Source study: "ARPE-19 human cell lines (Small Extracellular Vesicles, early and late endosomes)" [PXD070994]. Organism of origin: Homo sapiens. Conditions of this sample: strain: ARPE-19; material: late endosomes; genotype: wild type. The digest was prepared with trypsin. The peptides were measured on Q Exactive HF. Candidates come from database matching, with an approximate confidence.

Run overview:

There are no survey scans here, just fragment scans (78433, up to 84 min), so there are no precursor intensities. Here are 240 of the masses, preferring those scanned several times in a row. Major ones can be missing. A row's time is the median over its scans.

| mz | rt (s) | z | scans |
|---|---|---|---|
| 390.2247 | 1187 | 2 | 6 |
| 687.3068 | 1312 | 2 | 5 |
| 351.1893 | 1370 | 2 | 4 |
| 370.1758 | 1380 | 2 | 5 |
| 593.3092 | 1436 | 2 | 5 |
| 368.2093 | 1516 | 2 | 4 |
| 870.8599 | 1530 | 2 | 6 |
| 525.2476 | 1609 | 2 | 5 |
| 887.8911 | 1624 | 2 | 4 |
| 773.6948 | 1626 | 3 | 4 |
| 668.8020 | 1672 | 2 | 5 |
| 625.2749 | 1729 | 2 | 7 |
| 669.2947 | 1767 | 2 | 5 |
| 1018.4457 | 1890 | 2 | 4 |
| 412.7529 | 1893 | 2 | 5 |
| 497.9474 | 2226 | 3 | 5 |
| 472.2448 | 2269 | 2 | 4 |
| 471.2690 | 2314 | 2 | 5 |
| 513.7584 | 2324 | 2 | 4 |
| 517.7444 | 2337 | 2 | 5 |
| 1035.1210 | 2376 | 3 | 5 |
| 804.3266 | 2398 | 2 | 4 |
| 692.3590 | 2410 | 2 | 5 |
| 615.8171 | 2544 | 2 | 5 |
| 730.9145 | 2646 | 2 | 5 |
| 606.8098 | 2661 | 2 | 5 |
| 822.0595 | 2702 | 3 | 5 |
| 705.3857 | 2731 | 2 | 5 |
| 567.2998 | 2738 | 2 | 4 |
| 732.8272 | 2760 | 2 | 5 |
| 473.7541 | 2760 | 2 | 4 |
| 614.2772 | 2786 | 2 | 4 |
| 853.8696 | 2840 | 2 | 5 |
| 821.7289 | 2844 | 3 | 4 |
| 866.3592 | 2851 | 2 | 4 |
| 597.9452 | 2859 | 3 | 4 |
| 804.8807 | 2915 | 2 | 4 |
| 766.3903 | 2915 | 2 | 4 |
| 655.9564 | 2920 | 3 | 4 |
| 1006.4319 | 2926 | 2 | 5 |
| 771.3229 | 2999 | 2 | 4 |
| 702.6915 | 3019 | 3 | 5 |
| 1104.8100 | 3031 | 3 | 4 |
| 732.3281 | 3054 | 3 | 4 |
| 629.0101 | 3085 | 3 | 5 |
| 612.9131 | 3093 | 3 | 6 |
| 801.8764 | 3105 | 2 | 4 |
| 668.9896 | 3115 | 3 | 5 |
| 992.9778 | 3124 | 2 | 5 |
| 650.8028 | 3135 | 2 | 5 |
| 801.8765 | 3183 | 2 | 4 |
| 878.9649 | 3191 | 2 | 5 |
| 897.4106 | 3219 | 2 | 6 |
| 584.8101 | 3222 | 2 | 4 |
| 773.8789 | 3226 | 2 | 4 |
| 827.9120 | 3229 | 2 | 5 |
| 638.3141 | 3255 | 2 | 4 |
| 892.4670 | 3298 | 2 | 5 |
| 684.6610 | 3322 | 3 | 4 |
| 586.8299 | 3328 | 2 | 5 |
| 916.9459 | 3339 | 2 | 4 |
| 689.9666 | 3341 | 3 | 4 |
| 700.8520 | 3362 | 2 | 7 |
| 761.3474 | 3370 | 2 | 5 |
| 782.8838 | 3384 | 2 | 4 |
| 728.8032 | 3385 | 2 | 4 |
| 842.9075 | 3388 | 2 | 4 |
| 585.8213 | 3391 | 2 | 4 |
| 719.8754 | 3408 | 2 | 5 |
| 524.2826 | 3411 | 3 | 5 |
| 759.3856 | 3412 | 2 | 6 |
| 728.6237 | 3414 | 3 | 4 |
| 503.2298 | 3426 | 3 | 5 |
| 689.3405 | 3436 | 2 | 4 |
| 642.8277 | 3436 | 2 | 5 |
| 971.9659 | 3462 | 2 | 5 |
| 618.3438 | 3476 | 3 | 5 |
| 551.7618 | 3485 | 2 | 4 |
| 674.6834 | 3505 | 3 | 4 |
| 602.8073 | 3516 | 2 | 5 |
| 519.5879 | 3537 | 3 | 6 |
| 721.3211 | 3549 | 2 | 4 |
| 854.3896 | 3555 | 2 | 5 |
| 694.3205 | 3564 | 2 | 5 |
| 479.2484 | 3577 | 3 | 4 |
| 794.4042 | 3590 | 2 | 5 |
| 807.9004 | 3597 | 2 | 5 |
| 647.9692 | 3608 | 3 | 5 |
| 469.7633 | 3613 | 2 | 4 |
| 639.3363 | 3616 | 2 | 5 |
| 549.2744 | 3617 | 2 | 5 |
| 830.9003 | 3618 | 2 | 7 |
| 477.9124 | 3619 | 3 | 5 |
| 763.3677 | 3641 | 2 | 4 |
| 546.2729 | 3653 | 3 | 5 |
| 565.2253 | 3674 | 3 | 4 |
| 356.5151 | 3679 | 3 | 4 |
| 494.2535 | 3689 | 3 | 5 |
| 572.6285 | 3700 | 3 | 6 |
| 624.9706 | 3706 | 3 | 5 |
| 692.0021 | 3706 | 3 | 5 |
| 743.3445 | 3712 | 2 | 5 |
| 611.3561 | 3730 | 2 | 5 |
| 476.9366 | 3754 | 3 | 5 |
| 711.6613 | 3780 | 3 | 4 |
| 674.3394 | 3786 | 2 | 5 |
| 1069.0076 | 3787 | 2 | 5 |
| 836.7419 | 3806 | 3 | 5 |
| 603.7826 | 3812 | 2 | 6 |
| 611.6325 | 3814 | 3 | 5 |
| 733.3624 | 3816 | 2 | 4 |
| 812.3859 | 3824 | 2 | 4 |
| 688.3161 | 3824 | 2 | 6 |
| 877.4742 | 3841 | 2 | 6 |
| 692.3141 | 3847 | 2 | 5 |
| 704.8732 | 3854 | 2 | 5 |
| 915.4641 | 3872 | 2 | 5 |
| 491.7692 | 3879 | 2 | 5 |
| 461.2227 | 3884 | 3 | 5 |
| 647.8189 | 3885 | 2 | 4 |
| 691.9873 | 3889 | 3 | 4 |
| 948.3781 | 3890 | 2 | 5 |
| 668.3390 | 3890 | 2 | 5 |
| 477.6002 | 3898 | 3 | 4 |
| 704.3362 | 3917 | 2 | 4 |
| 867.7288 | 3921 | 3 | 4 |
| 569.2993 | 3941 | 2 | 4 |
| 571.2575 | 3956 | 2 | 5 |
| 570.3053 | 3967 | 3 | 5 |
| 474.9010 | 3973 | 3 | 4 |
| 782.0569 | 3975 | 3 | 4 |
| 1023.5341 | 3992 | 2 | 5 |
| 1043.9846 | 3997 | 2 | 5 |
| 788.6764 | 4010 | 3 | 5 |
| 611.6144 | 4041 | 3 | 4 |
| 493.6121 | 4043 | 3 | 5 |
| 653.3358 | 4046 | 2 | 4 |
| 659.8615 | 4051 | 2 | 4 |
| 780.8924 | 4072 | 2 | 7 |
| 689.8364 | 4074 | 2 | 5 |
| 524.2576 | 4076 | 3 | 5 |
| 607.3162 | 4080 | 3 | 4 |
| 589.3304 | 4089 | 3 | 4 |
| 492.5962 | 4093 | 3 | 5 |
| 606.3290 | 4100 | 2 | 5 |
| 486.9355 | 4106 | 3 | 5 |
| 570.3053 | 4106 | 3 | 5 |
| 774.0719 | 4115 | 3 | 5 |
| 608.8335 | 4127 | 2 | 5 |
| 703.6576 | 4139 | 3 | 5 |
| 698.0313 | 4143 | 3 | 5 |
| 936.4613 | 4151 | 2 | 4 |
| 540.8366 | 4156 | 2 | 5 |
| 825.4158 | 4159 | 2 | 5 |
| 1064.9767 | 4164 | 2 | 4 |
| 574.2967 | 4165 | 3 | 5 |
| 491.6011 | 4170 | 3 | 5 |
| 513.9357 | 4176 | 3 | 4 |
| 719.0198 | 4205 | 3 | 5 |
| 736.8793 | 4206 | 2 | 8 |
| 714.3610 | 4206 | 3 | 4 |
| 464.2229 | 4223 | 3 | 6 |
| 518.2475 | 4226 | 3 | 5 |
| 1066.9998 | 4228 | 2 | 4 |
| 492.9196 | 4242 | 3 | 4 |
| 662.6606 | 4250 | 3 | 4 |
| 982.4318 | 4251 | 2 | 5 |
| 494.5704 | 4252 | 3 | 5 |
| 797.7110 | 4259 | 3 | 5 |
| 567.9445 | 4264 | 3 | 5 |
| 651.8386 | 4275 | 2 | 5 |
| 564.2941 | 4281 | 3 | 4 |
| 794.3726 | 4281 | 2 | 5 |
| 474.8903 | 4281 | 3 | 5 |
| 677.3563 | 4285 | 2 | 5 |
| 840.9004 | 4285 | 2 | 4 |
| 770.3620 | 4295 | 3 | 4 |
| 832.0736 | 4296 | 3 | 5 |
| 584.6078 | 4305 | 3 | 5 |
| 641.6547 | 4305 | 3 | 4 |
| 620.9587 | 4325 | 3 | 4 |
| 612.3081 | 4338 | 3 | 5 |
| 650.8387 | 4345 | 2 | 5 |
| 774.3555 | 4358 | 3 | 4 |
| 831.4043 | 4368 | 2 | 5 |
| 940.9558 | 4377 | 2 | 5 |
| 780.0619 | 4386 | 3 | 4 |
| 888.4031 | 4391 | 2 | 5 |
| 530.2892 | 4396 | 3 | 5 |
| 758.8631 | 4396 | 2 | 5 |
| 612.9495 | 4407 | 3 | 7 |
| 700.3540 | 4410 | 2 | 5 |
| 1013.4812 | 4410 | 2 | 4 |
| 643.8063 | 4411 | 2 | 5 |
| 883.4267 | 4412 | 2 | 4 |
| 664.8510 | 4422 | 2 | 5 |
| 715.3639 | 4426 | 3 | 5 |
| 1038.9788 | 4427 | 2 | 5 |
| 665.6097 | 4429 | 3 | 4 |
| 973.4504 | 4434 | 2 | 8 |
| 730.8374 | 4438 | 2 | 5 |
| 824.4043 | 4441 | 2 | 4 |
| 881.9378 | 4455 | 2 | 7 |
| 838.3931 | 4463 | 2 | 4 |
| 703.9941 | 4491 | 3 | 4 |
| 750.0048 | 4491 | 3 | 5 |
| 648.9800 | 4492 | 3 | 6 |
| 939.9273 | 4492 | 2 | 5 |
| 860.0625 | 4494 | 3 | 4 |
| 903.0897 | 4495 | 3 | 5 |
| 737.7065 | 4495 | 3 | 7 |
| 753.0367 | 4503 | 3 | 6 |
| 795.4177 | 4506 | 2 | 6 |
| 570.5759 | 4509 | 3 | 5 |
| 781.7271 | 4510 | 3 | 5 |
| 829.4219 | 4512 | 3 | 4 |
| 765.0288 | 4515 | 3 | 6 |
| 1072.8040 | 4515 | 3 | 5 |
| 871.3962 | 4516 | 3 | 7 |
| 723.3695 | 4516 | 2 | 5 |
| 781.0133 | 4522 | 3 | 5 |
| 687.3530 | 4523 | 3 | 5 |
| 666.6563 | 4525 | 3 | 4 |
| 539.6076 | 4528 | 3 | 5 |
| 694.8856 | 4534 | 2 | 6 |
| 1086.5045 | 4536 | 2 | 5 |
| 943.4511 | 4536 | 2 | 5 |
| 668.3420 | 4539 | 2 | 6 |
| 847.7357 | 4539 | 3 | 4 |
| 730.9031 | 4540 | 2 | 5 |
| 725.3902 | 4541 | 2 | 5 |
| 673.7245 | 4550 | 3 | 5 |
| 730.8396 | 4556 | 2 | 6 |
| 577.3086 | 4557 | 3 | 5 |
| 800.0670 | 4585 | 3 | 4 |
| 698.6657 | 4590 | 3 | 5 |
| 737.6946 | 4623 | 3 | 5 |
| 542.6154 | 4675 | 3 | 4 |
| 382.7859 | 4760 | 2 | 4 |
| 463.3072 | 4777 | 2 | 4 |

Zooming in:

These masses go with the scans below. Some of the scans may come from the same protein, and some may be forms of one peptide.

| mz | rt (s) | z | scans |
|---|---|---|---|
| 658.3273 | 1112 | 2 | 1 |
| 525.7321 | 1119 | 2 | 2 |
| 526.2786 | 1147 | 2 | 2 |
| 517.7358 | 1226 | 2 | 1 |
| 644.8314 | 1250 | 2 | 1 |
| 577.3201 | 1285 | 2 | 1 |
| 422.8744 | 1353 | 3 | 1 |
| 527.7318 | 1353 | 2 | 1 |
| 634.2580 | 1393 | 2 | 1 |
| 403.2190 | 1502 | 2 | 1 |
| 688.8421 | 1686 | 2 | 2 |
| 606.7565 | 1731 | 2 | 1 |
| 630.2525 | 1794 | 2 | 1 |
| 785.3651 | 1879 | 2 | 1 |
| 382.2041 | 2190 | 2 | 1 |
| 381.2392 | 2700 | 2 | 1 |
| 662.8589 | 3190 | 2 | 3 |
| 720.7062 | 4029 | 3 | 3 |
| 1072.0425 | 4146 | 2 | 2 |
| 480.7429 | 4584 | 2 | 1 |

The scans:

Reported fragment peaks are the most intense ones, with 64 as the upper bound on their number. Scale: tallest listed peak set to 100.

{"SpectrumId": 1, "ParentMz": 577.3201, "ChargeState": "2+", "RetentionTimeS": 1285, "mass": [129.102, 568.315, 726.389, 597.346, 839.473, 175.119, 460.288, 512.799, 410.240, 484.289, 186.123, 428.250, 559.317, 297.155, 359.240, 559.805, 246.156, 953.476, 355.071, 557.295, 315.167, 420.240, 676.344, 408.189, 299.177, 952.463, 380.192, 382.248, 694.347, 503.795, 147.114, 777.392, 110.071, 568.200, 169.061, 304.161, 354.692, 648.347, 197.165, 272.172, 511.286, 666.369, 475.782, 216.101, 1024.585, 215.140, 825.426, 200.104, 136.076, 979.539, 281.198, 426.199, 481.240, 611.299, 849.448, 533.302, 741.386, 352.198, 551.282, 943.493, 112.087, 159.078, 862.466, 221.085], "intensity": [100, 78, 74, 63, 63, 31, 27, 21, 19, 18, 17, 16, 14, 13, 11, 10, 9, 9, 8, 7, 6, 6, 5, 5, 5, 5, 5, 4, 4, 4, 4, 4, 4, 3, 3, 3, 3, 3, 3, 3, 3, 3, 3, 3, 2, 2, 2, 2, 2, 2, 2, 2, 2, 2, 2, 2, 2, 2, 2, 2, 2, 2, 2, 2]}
Likeliest peptide: EGKLEHTLAR
Est. probability: 99%
Other possibilities: none in contention
Protein: Calcium-transporting ATPase type 2C member 1 (ATP2C1, P98194)
What each peak is:
* 110.071 = imm. H
* 112.087 = imm. R-NH3
* 159.078 = a2
* 169.061 = b2-H2O
* 175.119 = y1
* 186.123 = internal GK
* 215.140 = internal TL
* 246.156 = y2
* 297.155 = b3-H2O
* 299.177 = y5 2+
* 315.167 = b3
* 352.198 = internal HTL
* 354.692 = y6-H2O 2+
* 359.240 = y3
* 380.192 = internal LEH
* 410.240 = b4-H2O
* 420.240 = y7 2+
* 428.250 = b4
* 460.288 = y4
* 481.240 = internal LEHT
* 484.289 = y8 2+
* 503.795 = y9-H2O 2+
* 512.799 = y9 2+
* 557.295 = b5
* 568.315 = prec-H2O 2+
* 597.346 = y5
* 676.344 = b6-H2O
* 694.347 = b6
* 726.389 = y6
* 777.392 = b7-H2O
* 839.473 = y7
* 1024.585 = y9

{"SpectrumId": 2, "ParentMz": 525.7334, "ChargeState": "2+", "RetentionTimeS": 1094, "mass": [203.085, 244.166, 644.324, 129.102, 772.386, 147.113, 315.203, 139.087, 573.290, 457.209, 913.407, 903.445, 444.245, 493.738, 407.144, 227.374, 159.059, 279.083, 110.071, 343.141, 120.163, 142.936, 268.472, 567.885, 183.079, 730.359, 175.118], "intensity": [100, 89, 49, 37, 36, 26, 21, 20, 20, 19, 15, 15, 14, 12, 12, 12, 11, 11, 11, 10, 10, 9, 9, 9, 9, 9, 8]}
Likeliest peptide: M[Oxidation]MQAEEAPK
Est. probability: 55%
Other possibilities: MM[Oxidation]QAEEAPK, probability 45%
These differ only in where the modification sits.
Protein: Calcium-transporting ATPase type 2C member 1 (ATP2C1, P98194)
What each peak is (top candidate):
* 129.102 = y1-H2O
* 147.113 = y1
* 244.166 = y2
* 279.083 = b2
* 315.203 = y3
* 343.141 = b3-CH4SO
* 407.144 = b3
* 444.245 = y4
* 493.738 = prec-CH4SO 2+
* 573.290 = y5
* 644.324 = y6
* 772.386 = y7

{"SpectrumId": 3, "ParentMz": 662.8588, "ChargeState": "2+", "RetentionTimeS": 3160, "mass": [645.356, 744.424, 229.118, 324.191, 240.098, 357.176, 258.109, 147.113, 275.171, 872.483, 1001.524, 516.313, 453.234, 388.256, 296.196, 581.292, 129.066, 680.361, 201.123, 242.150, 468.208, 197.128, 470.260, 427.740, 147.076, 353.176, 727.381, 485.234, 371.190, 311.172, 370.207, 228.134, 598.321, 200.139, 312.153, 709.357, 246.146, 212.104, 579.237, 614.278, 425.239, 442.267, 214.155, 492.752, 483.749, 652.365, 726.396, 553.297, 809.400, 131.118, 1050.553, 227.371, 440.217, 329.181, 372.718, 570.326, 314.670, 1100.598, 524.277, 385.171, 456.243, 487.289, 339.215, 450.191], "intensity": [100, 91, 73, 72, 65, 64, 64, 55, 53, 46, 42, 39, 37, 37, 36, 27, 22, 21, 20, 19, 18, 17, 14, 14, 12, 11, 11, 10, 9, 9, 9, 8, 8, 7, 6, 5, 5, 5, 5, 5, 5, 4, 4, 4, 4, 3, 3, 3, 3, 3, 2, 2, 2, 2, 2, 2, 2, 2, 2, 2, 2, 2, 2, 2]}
Likeliest peptide: [Gln->pyro-Glu]-QLVEQVEQIQK
Est. probability: 99%
Other possibilities: none in contention
Protein: Transmembrane emp24 domain-containing protein 9 (TMED9, Q9BVK6)
What each peak is:
* 147.113 = y1
* 197.128 = a2
* 200.139 = internal QV-CO
* 201.123 = internal VE-CO
* 214.155 = internal QI-CO
* 228.134 = internal QV
* 229.118 = internal VE
* 240.098 = internal EQ-H2O
* 242.150 = internal QI
* 258.109 = internal EQ
* 275.171 = y2
* 296.196 = a3
* 314.670 = y5-NH3 2+
* 324.191 = b3
* 357.176 = internal VEQ
* 370.207 = internal QIQ
* 371.190 = internal EQI
* 372.718 = y6 2+
* 388.256 = y3
* 425.239 = a4
* 427.740 = y7-H2O 2+
* 453.234 = b4
* 456.243 = internal VEQV
* 470.260 = internal LVEQ
* 485.234 = internal QVEQ
* 492.752 = y8-NH3 2+
* 516.313 = y4
* 553.297 = a5
* 581.292 = b5
* 645.356 = y5
* 652.365 = a6
* 680.361 = b6
* 744.424 = y6
* 809.400 = b7
* 872.483 = y7
* 1001.524 = y8
* 1050.553 = b9
* 1100.598 = y9

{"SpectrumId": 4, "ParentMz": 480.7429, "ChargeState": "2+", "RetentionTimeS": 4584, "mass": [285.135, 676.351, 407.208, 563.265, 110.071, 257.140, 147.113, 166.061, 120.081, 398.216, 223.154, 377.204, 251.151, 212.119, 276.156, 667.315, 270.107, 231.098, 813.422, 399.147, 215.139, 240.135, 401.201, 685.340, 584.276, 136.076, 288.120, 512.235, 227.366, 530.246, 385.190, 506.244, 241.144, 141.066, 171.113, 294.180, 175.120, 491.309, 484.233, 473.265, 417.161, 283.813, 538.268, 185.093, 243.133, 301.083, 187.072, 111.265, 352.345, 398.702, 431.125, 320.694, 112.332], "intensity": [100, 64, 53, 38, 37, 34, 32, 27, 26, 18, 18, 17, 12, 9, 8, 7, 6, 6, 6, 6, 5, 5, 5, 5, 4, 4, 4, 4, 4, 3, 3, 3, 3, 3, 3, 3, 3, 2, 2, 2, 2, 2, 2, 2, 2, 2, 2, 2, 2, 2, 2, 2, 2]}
Likeliest peptide: FHIGETEK
Est. probability: 99%
Other possibilities: none in contention
Protein: Transmembrane emp24 domain-containing protein 9 (TMED9, Q9BVK6) (or a close relative)
What each peak is:
* 110.071 = imm. H
* 120.081 = imm. F
* 147.113 = y1
* 171.113 = internal IG
* 187.072 = internal GE
* 223.154 = internal HI-CO
* 231.098 = internal ET
* 251.151 = internal HI
* 257.140 = a2
* 270.107 = internal GET-H2O
* 276.156 = y2
* 285.135 = b2
* 288.120 = internal GET
* 377.204 = y3
* 398.216 = b3
* 398.702 = y7-NH3 2+
* 401.201 = internal IGET
* 407.208 = y7 2+
* 417.161 = internal GETE
* 506.244 = y4
* 563.265 = y5
* 584.276 = b5
* 667.315 = b6-H2O
* 676.351 = y6
* 685.340 = b6
* 813.422 = y7

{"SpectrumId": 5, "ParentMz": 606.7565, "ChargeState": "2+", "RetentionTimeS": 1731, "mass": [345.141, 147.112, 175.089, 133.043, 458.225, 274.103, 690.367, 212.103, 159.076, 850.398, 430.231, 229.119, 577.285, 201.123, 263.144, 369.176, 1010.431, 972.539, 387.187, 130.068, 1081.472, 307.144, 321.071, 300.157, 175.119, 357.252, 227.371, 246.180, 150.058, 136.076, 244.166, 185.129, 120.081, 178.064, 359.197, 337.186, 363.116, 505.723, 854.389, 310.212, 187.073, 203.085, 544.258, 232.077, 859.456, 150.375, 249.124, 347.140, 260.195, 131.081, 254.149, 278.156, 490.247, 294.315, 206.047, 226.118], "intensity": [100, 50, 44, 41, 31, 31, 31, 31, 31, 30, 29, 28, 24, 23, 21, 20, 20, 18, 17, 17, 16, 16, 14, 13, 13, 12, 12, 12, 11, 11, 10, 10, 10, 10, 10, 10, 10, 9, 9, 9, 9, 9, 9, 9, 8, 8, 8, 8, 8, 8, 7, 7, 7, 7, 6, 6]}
Likeliest peptide: MAC[Carbamidomethyl]C[Carbamidomethyl]LSDEVK
Est. probability: 99%
Other possibilities: none in contention
Protein: Guanine nucleotide-binding protein subunit alpha-11 (GNA11, P29992)
What each peak is:
* 133.043 = imm. C(cam)
* 147.112 = y1
* 175.089 = a2
* 203.085 = b2
* 246.180 = y2
* 363.116 = b3
* 490.247 = y4
* 505.723 = y8 2+
* 577.285 = y5
* 690.367 = y6
* 850.398 = y7
* 1010.431 = y8
* 1081.472 = y9

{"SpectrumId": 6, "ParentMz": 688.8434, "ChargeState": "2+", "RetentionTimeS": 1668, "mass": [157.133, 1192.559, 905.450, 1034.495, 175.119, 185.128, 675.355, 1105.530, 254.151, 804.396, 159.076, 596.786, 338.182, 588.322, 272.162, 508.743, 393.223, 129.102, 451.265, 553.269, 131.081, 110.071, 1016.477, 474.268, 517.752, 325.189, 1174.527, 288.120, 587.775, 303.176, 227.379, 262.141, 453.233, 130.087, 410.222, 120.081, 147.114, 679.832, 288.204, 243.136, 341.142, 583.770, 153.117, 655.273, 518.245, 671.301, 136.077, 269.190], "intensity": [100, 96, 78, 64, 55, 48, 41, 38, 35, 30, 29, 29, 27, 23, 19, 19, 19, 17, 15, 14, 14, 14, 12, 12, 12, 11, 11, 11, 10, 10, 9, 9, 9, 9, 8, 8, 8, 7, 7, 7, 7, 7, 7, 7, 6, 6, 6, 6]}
Likeliest peptide: ALSAETESHIYR
Est. probability: 99%
Other possibilities: none in contention
Protein: Transmembrane reductase CYB561D2 (CYB561D2, O14569)
What each peak is:
* 110.071 = imm. H
* 131.081 = internal SA-CO
* 136.077 = imm. Y
* 157.133 = a2
* 159.076 = internal SA
* 175.119 = y1
* 185.128 = b2
* 254.151 = b3-H2O
* 272.162 = b3
* 288.120 = internal SAE
* 325.189 = b4-H2O
* 338.182 = y2
* 451.265 = y3
* 453.233 = y7 2+
* 508.743 = y8-H2O 2+
* 517.752 = y8 2+
* 553.269 = y9 2+
* 587.775 = y10-H2O 2+
* 588.322 = y4
* 596.786 = y10 2+
* 675.355 = y5
* 679.832 = prec-H2O 2+
* 804.396 = y6
* 905.450 = y7
* 1016.477 = y8-H2O
* 1034.495 = y8
* 1105.530 = y9
* 1174.527 = y10-H2O
* 1192.559 = y10

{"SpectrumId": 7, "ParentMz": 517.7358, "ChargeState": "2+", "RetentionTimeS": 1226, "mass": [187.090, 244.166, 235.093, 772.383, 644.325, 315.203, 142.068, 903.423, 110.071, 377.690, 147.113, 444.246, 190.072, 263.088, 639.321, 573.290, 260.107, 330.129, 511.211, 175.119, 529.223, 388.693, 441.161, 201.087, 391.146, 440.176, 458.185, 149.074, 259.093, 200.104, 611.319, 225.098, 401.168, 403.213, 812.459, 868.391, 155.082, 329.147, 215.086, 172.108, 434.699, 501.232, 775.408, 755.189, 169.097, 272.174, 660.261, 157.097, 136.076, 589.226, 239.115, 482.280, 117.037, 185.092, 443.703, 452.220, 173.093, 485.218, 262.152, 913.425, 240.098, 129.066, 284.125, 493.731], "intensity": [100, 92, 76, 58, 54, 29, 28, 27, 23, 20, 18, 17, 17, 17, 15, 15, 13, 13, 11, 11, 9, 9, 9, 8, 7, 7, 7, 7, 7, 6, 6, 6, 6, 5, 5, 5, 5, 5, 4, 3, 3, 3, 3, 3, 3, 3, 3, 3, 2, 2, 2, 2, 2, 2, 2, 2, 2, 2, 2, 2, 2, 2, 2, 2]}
Likeliest peptide: MMQAEEAPK
Est. probability: 99%
Other possibilities: none in contention
Protein: Calcium-transporting ATPase type 2C member 1 (ATP2C1, P98194)
What each peak is:
* 147.113 = y1
* 169.097 = internal AP
* 172.108 = internal QA-CO
* 173.093 = internal AE-CO
* 200.104 = internal QA
* 201.087 = internal AE
* 235.093 = a2
* 244.166 = y2
* 259.093 = internal EE
* 260.107 = internal MQ
* 263.088 = b2
* 315.203 = y3
* 329.147 = internal QAE
* 330.129 = internal AEE
* 377.690 = y7-H2O 2+
* 391.146 = b3
* 401.168 = internal AEEA
* 443.703 = y8-NH3 2+
* 444.246 = y4
* 452.220 = y8 2+
* 458.185 = internal QAEE
* 573.290 = y5
* 644.325 = y6
* 772.383 = y7
* 903.423 = y8

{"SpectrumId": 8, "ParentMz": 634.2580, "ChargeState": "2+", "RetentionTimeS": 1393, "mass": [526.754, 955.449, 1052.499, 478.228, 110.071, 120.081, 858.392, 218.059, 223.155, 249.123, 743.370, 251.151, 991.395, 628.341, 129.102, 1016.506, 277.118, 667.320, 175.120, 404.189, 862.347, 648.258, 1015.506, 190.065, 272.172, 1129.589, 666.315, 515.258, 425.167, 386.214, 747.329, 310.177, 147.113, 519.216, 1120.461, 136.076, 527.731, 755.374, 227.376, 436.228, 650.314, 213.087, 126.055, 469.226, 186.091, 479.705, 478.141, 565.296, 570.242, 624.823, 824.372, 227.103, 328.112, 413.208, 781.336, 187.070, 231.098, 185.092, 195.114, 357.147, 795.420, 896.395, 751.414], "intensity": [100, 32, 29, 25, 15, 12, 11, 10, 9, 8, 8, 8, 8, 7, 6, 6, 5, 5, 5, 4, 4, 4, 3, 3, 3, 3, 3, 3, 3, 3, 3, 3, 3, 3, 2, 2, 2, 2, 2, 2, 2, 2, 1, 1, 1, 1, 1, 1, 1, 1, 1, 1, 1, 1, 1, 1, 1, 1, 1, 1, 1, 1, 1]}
Likeliest peptide: FEEDVEDGGDR
Est. probability: 90%
Other possibilities: none in contention
Protein: Sodium bicarbonate cotransporter 3 (SLC4A7, Q9Y6M7)
What each peak is:
* 120.081 = imm. F
* 175.120 = y1
* 249.123 = a2
* 277.118 = b2
* 404.189 = y4
* 519.216 = y5
* 648.258 = y6
* 747.329 = y7
* 862.347 = y8
* 991.395 = y9

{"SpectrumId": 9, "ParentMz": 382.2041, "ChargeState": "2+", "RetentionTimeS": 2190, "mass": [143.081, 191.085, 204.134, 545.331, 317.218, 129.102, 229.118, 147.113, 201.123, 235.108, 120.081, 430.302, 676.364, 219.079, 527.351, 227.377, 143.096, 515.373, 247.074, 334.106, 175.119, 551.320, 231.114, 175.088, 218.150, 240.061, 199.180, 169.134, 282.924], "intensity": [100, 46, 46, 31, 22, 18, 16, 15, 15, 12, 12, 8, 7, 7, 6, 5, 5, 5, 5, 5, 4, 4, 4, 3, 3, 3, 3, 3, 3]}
Likeliest peptide: SMDLLGK
Est. probability: 99%
Other possibilities: none in contention
Protein: Calcium-transporting ATPase type 2C member 1 (ATP2C1, P98194)
What each peak is:
* 129.102 = y1-H2O
* 147.113 = y1
* 191.085 = a2
* 201.123 = internal DL-CO
* 204.134 = y2
* 219.079 = b2
* 229.118 = internal DL
* 247.074 = internal MD
* 317.218 = y3
* 334.106 = b3
* 430.302 = y4
* 545.331 = y5
* 676.364 = y6

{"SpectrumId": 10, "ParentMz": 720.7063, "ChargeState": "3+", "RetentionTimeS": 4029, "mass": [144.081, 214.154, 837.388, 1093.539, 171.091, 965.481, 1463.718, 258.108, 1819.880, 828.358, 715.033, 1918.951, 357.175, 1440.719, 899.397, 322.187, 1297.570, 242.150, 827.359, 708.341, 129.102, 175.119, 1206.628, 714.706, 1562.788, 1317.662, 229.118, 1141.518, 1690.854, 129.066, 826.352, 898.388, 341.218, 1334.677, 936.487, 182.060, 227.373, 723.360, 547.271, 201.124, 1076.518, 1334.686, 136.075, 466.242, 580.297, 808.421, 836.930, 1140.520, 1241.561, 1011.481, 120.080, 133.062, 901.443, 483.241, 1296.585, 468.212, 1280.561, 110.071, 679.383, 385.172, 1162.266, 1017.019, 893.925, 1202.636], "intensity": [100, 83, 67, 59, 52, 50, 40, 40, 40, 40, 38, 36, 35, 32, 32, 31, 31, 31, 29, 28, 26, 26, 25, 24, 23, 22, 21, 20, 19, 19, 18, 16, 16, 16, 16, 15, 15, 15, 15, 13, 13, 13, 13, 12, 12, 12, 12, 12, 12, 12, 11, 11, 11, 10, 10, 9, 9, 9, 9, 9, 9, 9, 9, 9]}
Likeliest peptide: QLVEQVEQIQKEQNYQR
Est. probability: 99%
Other possibilities: none in contention
Protein: Transmembrane emp24 domain-containing protein 9 (TMED9, Q9BVK6)
What each peak is:
* 136.075 = imm. Y
* 175.119 = y1
* 201.124 = internal VE-CO
* 214.154 = a2
* 229.118 = internal VE
* 242.150 = b2
* 258.108 = internal EQ
* 341.218 = b3
* 357.175 = internal VEQ
* 466.242 = y3
* 483.241 = y7 2+
* 547.271 = y8 2+
* 679.383 = b6-H2O
* 708.341 = y5
* 714.706 = prec-H2O 3+
* 715.033 = prec-NH3 3+
* 723.360 = y11-H2O 2+
* 808.421 = b7-H2O
* 836.930 = y13-H2O 2+
* 837.388 = y6
* 901.443 = y14-H2O 2+
* 936.487 = b8-H2O
* 965.481 = y7
* 1076.518 = y8-NH3
* 1093.539 = y8
* 1206.628 = y9
* 1317.662 = y10-NH3
* 1334.677 = y10
* 1463.718 = y11
* 1562.788 = y12
* 1690.854 = y13
* 1819.880 = y14
* 1918.951 = y15

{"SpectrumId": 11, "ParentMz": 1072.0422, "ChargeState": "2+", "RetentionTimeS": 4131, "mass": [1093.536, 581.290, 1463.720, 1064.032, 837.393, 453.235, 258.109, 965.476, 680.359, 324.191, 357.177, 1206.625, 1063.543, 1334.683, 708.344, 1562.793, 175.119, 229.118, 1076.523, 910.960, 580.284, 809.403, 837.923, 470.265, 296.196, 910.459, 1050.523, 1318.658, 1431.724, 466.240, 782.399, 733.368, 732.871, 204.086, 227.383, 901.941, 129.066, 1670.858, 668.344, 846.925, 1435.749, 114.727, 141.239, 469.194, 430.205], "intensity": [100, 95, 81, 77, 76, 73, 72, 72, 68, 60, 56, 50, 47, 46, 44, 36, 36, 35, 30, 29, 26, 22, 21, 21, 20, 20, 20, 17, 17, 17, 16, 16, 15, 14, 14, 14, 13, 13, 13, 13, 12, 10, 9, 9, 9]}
Against scan 10, the neutral mass is about 17.03 Da lighter. Shared peaks include scan 10's y5, y6, y7, y8, y9, y10, y11 and y12. Shifted by that mass: that scan's b3 to 324.191.
Likeliest peptide: [Gln->pyro-Glu]-QLVEQVEQIQKEQNYQR
Est. probability: 99%
Other possibilities: none in contention
Protein: Transmembrane emp24 domain-containing protein 9 (TMED9, Q9BVK6)
What each peak is:
* 175.119 = y1
* 229.118 = internal VE
* 258.109 = internal EQ
* 296.196 = a3
* 324.191 = b3
* 357.177 = internal VEQ
* 453.235 = b4
* 466.240 = y3
* 470.265 = internal LVEQ
* 580.284 = y4
* 581.290 = b5
* 680.359 = b6
* 708.344 = y5
* 782.399 = b13 2+
* 809.403 = b7
* 837.393 = y6
* 901.941 = y14-NH3 2+
* 910.459 = y14 2+
* 910.960 = y14 2+ M+1
* 965.476 = y7
* 1063.543 = prec-NH3 2+
* 1076.523 = y8-NH3
* 1093.536 = y8
* 1206.625 = y9
* 1334.683 = y10
* 1435.749 = b12
* 1463.720 = y11
* 1562.793 = y12

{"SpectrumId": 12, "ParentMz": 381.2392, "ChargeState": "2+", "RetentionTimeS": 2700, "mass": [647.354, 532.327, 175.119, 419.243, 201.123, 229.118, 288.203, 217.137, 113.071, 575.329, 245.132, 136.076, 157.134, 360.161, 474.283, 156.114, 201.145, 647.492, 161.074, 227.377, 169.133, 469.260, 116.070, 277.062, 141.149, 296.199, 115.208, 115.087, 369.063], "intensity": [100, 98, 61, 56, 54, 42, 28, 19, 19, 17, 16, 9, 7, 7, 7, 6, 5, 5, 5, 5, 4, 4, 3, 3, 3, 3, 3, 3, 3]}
Likeliest peptide: none found

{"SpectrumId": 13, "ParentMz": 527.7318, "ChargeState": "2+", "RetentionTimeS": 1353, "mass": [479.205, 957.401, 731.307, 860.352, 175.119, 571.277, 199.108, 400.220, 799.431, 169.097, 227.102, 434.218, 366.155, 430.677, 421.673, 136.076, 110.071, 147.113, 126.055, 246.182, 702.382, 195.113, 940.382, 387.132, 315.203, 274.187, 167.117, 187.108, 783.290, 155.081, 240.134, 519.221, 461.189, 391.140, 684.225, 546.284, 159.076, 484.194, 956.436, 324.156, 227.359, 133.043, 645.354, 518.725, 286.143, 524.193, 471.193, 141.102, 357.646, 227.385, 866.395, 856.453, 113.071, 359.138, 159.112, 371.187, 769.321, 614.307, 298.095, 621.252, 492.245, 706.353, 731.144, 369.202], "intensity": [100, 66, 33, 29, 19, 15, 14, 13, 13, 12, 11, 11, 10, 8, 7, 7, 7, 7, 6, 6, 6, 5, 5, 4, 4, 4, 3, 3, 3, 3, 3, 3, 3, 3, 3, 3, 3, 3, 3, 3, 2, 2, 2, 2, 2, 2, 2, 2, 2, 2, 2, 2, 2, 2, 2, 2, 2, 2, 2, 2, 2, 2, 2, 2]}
Likeliest peptide: PPEC[Carbamidomethyl]HC[Carbamidomethyl]VR
Est. probability: 99%
Other possibilities: none in contention
Protein: Calcium-transporting ATPase type 2C member 1 (ATP2C1, P98194)
What each peak is:
* 110.071 = imm. H
* 133.043 = imm. C(cam)
* 167.117 = a2
* 175.119 = y1
* 195.113 = b2
* 199.108 = internal PE-CO
* 227.102 = internal PE
* 274.187 = y2
* 286.143 = y4 2+
* 298.095 = internal C[Carbamidomethyl]H
* 324.156 = b3
* 357.646 = y5-NH3 2+
* 366.155 = y5 2+
* 387.132 = internal PEC[Carbamidomethyl]
* 391.140 = b6 2+
* 421.673 = y6-H2O 2+
* 430.677 = y6 2+
* 434.218 = y3
* 479.205 = y7 2+
* 518.725 = prec-H2O 2+
* 519.221 = prec-NH3 2+
* 524.193 = internal PEC[Carbamidomethyl]H
* 571.277 = y4
* 621.252 = b5
* 684.225 = internal PEC[Carbamidomethyl]HC[Carbamidomethyl]
* 731.307 = y5
* 783.290 = internal PEC[Carbamidomethyl]HC[Carbamidomethyl]V
* 860.352 = y6
* 940.382 = y7-NH3
* 957.401 = y7

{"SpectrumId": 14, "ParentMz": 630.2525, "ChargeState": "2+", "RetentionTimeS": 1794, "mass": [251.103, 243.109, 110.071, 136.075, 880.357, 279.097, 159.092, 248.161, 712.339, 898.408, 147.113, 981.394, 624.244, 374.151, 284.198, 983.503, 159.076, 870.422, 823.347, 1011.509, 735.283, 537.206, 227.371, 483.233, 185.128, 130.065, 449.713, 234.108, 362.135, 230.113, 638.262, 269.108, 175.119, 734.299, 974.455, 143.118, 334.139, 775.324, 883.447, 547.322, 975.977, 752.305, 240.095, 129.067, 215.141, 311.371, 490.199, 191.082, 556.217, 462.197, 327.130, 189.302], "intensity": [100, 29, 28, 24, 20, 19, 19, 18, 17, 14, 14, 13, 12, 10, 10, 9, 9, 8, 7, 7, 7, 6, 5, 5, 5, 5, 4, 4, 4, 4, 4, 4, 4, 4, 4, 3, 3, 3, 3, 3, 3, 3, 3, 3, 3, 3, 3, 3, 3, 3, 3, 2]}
Likeliest peptide: DYTGAQSYMHS
Est. probability: 99%
Other possibilities: none in contention
Protein: Isoform 3 of Myelin protein zero-like protein 1 (MPZL1, O95297-3)
What each peak is:
* 110.071 = imm. H
* 129.067 = internal GA
* 136.075 = imm. Y
* 159.076 = internal TG
* 230.113 = internal TGA
* 243.109 = y2
* 251.103 = a2
* 269.108 = internal MH
* 279.097 = b2
* 362.135 = b3-H2O
* 374.151 = y3
* 490.199 = b5-H2O
* 537.206 = y4
* 624.244 = y5
* 734.299 = y6-H2O
* 735.283 = y6-NH3
* 752.305 = y6
* 823.347 = y7
* 880.357 = y8
* 981.394 = y9

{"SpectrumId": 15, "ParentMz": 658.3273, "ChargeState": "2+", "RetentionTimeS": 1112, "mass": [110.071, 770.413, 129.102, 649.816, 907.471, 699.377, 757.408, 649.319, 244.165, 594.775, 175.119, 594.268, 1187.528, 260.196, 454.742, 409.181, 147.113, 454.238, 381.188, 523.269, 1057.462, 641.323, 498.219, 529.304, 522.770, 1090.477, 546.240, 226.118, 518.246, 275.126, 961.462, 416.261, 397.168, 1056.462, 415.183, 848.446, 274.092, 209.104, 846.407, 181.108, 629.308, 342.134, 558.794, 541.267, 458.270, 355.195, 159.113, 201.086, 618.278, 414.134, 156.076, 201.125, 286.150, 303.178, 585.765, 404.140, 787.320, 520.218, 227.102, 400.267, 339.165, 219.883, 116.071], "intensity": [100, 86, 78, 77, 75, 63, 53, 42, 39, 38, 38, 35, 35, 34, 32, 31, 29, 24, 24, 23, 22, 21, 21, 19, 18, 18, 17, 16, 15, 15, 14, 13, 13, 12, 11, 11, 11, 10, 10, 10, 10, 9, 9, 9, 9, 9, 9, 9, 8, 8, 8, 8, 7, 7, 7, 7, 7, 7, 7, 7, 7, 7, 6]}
Likeliest peptide: EAAHHAGPELQR
Est. probability: 99%
Other possibilities: none in contention
Protein: Sodium bicarbonate cotransporter 3 (SLC4A7, Q9Y6M7)
What each peak is:
* 110.071 = imm. H
* 175.119 = y1
* 181.108 = internal AH-CO
* 201.086 = b2
* 209.104 = internal AH
* 226.118 = internal AGP
* 227.102 = internal PE
* 275.126 = internal HH
* 286.150 = y2-NH3
* 303.178 = y2
* 381.188 = a4
* 409.181 = b4
* 416.261 = y3
* 454.238 = y8 2+
* 518.246 = a5
* 522.770 = y9 2+
* 523.269 = y9 2+ M+1
* 546.240 = b5
* 649.319 = prec-H2O 2+
* 649.816 = prec-NH3 2+
* 699.377 = y6
* 770.413 = y7
* 907.471 = y8

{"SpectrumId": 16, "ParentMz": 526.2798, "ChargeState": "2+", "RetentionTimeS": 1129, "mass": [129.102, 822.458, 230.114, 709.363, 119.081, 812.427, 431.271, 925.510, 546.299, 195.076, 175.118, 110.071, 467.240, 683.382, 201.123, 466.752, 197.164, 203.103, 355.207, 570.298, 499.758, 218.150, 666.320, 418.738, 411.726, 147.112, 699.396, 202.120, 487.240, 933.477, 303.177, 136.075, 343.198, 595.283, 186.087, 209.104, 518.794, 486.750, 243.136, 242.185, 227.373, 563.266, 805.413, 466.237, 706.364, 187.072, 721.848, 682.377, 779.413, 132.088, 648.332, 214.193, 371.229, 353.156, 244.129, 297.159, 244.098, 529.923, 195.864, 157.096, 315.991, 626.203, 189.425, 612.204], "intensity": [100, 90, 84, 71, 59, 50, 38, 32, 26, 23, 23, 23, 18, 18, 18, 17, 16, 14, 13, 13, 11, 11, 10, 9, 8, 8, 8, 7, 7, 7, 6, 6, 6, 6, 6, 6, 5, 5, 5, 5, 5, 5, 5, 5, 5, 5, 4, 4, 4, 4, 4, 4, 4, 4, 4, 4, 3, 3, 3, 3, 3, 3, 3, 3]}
Likeliest peptide: TQLYDKQR
Est. probability: 99%
Other possibilities: none in contention
Protein: Transmembrane emp24 domain-containing protein 9 (TMED9, Q9BVK6)
What each peak is:
* 136.075 = imm. Y
* 175.118 = y1
* 202.120 = a2
* 230.114 = b2
* 244.129 = internal DK
* 303.177 = y2
* 343.198 = b3
* 411.726 = y6 2+
* 431.271 = y3
* 466.752 = y7-H2O 2+
* 467.240 = y7-NH3 2+
* 546.299 = y4
* 709.363 = y5
* 805.413 = y6-NH3
* 933.477 = y7-NH3

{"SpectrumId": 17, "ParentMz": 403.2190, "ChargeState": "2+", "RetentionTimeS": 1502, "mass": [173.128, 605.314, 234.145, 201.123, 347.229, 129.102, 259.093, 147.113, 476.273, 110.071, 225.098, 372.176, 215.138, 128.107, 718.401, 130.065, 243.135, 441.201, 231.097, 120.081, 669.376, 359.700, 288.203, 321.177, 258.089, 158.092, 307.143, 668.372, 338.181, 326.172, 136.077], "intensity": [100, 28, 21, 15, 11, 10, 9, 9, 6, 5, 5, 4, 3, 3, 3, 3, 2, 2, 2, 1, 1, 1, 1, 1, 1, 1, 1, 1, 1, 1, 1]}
Likeliest peptide: SLEELSK
Est. probability: 99%
Other possibilities: none in contention
Protein: Calcium-transporting ATPase type 2C member 1 (ATP2C1, P98194)
What each peak is:
* 129.102 = y1-H2O
* 147.113 = y1
* 173.128 = a2
* 201.123 = b2
* 215.138 = internal LE-CO
* 231.097 = internal EE-CO
* 234.145 = y2
* 243.135 = internal LE
* 259.093 = internal EE
* 347.229 = y3
* 359.700 = y6 2+
* 372.176 = internal LEE
* 441.201 = b4-H2O
* 476.273 = y4
* 605.314 = y5
* 718.401 = y6

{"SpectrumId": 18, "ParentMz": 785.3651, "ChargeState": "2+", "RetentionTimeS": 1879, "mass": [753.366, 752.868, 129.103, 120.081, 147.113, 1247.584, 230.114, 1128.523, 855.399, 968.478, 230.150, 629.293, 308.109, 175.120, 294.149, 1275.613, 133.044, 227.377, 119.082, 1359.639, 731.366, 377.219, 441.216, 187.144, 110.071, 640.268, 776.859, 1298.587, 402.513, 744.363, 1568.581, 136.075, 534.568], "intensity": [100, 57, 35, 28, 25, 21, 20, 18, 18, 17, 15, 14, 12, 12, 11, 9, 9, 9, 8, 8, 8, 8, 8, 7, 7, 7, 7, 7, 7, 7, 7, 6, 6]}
Likeliest peptide: TQQDRPEIC[Carbamidomethyl]FM[Oxidation]K isolated at M+1
Est. probability: 99%
Other possibilities: none in contention
Protein: Calcium-transporting ATPase type 2C member 1 (ATP2C1, P98194)
What each peak is:
* 120.081 = imm. F
* 129.103 = y1-H2O
* 133.044 = imm. C(cam)
* 147.113 = y1
* 230.114 = b2
* 230.150 = y2-CH4SO
* 294.149 = y2
* 377.219 = y3-CH4SO
* 441.216 = y3
* 629.293 = b5
* 752.868 = prec-CH4SO 2+
* 753.366 = prec-CH4SO 2+ M+1
* 855.399 = b7
* 968.478 = b8
* 1128.523 = b9
* 1275.613 = y10-CH4SO

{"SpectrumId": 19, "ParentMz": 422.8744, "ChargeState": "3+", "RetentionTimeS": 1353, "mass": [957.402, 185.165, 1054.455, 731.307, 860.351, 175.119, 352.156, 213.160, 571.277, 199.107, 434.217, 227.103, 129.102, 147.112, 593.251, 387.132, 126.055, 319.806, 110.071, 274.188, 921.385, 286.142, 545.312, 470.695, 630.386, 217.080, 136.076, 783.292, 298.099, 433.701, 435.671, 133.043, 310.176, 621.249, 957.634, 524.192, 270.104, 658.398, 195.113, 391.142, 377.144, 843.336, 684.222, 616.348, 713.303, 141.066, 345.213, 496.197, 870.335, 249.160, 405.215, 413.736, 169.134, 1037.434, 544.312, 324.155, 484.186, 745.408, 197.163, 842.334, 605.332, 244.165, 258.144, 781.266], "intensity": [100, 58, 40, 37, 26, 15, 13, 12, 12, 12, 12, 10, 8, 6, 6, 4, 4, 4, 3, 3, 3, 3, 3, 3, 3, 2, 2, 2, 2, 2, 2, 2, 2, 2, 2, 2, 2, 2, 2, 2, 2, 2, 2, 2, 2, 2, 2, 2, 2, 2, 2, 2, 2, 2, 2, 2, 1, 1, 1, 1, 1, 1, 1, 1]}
Compared with scan 13, this peptide measures about 212.15 Da heavier. The peaks in common include scan 13's y1, y2, y3, y4, y4 2+, y5, y6 and y7.
Likeliest peptide: LVPPEC[Carbamidomethyl]HC[Carbamidomethyl]VR
Est. probability: 99%
Other possibilities: none in contention
Protein: Calcium-transporting ATPase type 2C member 1 (ATP2C1, P98194)
What each peak is:
* 110.071 = imm. H
* 133.043 = imm. C(cam)
* 175.119 = y1
* 185.165 = a2
* 195.113 = internal PP
* 199.107 = internal PE-CO
* 213.160 = b2
* 227.103 = internal PE
* 270.104 = internal C[Carbamidomethyl]H-CO
* 274.188 = y2
* 286.142 = y4 2+
* 298.099 = internal C[Carbamidomethyl]H
* 319.806 = y7 3+
* 324.155 = internal PPE
* 352.156 = y8 3+
* 387.132 = internal PEC[Carbamidomethyl]
* 434.217 = y3
* 470.695 = y7-NH3 2+
* 484.186 = internal PPEC[Carbamidomethyl]
* 524.192 = internal PEC[Carbamidomethyl]H
* 571.277 = y4
* 621.249 = internal PPEC[Carbamidomethyl]H
* 684.222 = internal PEC[Carbamidomethyl]HC[Carbamidomethyl]
* 731.307 = y5
* 783.292 = internal PEC[Carbamidomethyl]HC[Carbamidomethyl]V
* 842.334 = y6-H2O
* 860.351 = y6
* 957.402 = y7
* 1037.434 = y8-NH3
* 1054.455 = y8

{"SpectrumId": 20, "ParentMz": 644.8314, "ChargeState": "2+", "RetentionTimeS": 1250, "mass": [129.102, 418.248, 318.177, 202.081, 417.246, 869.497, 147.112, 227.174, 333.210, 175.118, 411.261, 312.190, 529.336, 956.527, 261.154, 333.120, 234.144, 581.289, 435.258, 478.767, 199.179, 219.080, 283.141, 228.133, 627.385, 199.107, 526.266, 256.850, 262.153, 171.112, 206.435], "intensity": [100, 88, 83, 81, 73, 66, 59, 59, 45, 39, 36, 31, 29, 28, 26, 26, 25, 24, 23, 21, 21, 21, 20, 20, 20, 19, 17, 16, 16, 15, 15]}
Likeliest peptide: SNMSPDKPVSVK
Est. probability: 99%
Other possibilities: none in contention
Protein: a variant or close relative of Sodium bicarbonate cotransporter 3 (SLC4A7, Q9Y6M7)
What each peak is:
* 129.102 = y1-H2O
* 147.112 = y1
* 202.081 = b2
* 333.120 = b3
* 333.210 = y3
* 435.258 = y8 2+
* 478.767 = y9 2+
* 529.336 = y5
* 869.497 = y8
* 956.527 = y9

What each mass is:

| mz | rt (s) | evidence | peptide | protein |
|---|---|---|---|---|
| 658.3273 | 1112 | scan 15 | EAAHHAGPELQR | SLC4A7 |
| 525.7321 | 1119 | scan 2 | M[Oxidation]MQAEEAPK (site uncertain) | ATP2C1 |
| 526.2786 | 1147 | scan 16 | TQLYDKQR | TMED9 |
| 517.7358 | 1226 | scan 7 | MMQAEEAPK | ATP2C1 |
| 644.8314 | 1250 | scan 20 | SNMSPDKPVSVK | a variant or close relative of SLC4A7 |
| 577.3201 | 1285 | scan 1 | EGKLEHTLAR | ATP2C1 |
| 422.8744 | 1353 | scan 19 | LVPPEC[Carbamidomethyl]HC[Carbamidomethyl]VR | ATP2C1 |
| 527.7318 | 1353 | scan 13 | PPEC[Carbamidomethyl]HC[Carbamidomethyl]VR | ATP2C1 |
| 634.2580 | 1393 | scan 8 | FEEDVEDGGDR | SLC4A7 |
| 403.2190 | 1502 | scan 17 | SLEELSK | ATP2C1 |
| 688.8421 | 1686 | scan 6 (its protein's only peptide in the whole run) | ALSAETESHIYR | CYB561D2 (rests on one peptide) |
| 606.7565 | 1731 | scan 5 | MAC[Carbamidomethyl]C[Carbamidomethyl]LSDEVK | GNA11 |
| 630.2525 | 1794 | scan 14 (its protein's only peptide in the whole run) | DYTGAQSYMHS | MPZL1 (rests on one peptide) |
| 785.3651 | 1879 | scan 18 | TQQDRPEIC[Carbamidomethyl]FM[Oxidation]K isolated at M+1 | ATP2C1 |
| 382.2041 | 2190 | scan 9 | SMDLLGK | ATP2C1 |
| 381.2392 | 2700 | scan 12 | not assigned | - |
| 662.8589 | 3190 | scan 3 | [Gln->pyro-Glu]-QLVEQVEQIQK | TMED9 |
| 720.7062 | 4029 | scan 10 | QLVEQVEQIQKEQNYQR | TMED9 |
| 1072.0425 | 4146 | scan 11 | [Gln->pyro-Glu]-QLVEQVEQIQKEQNYQR | TMED9 |
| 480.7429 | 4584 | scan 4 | FHIGETEK | TMED9 (or a close relative) |

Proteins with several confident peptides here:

- Scans 1, 2, 7, 9, 13, 17, 18 and 19: 7 peptides of Calcium-transporting ATPase type 2C member 1 (ATP2C1, P98194). These scans cover residues 127-153, 247-255, 261-267 and 469-480 of its 919 residues.
- Scans 3, 4, 10, 11 and 16: 4 peptides of Transmembrane emp24 domain-containing protein 9 (TMED9, Q9BVK6). These scans cover residues 40-47, 66-73 and 170-186 of its 235 residues. 1 of the peptides could also come from a close relative.
- Scans 8, 15 and 20: 3 peptides of Sodium bicarbonate cotransporter 3 (SLC4A7, Q9Y6M7) or of its close relatives.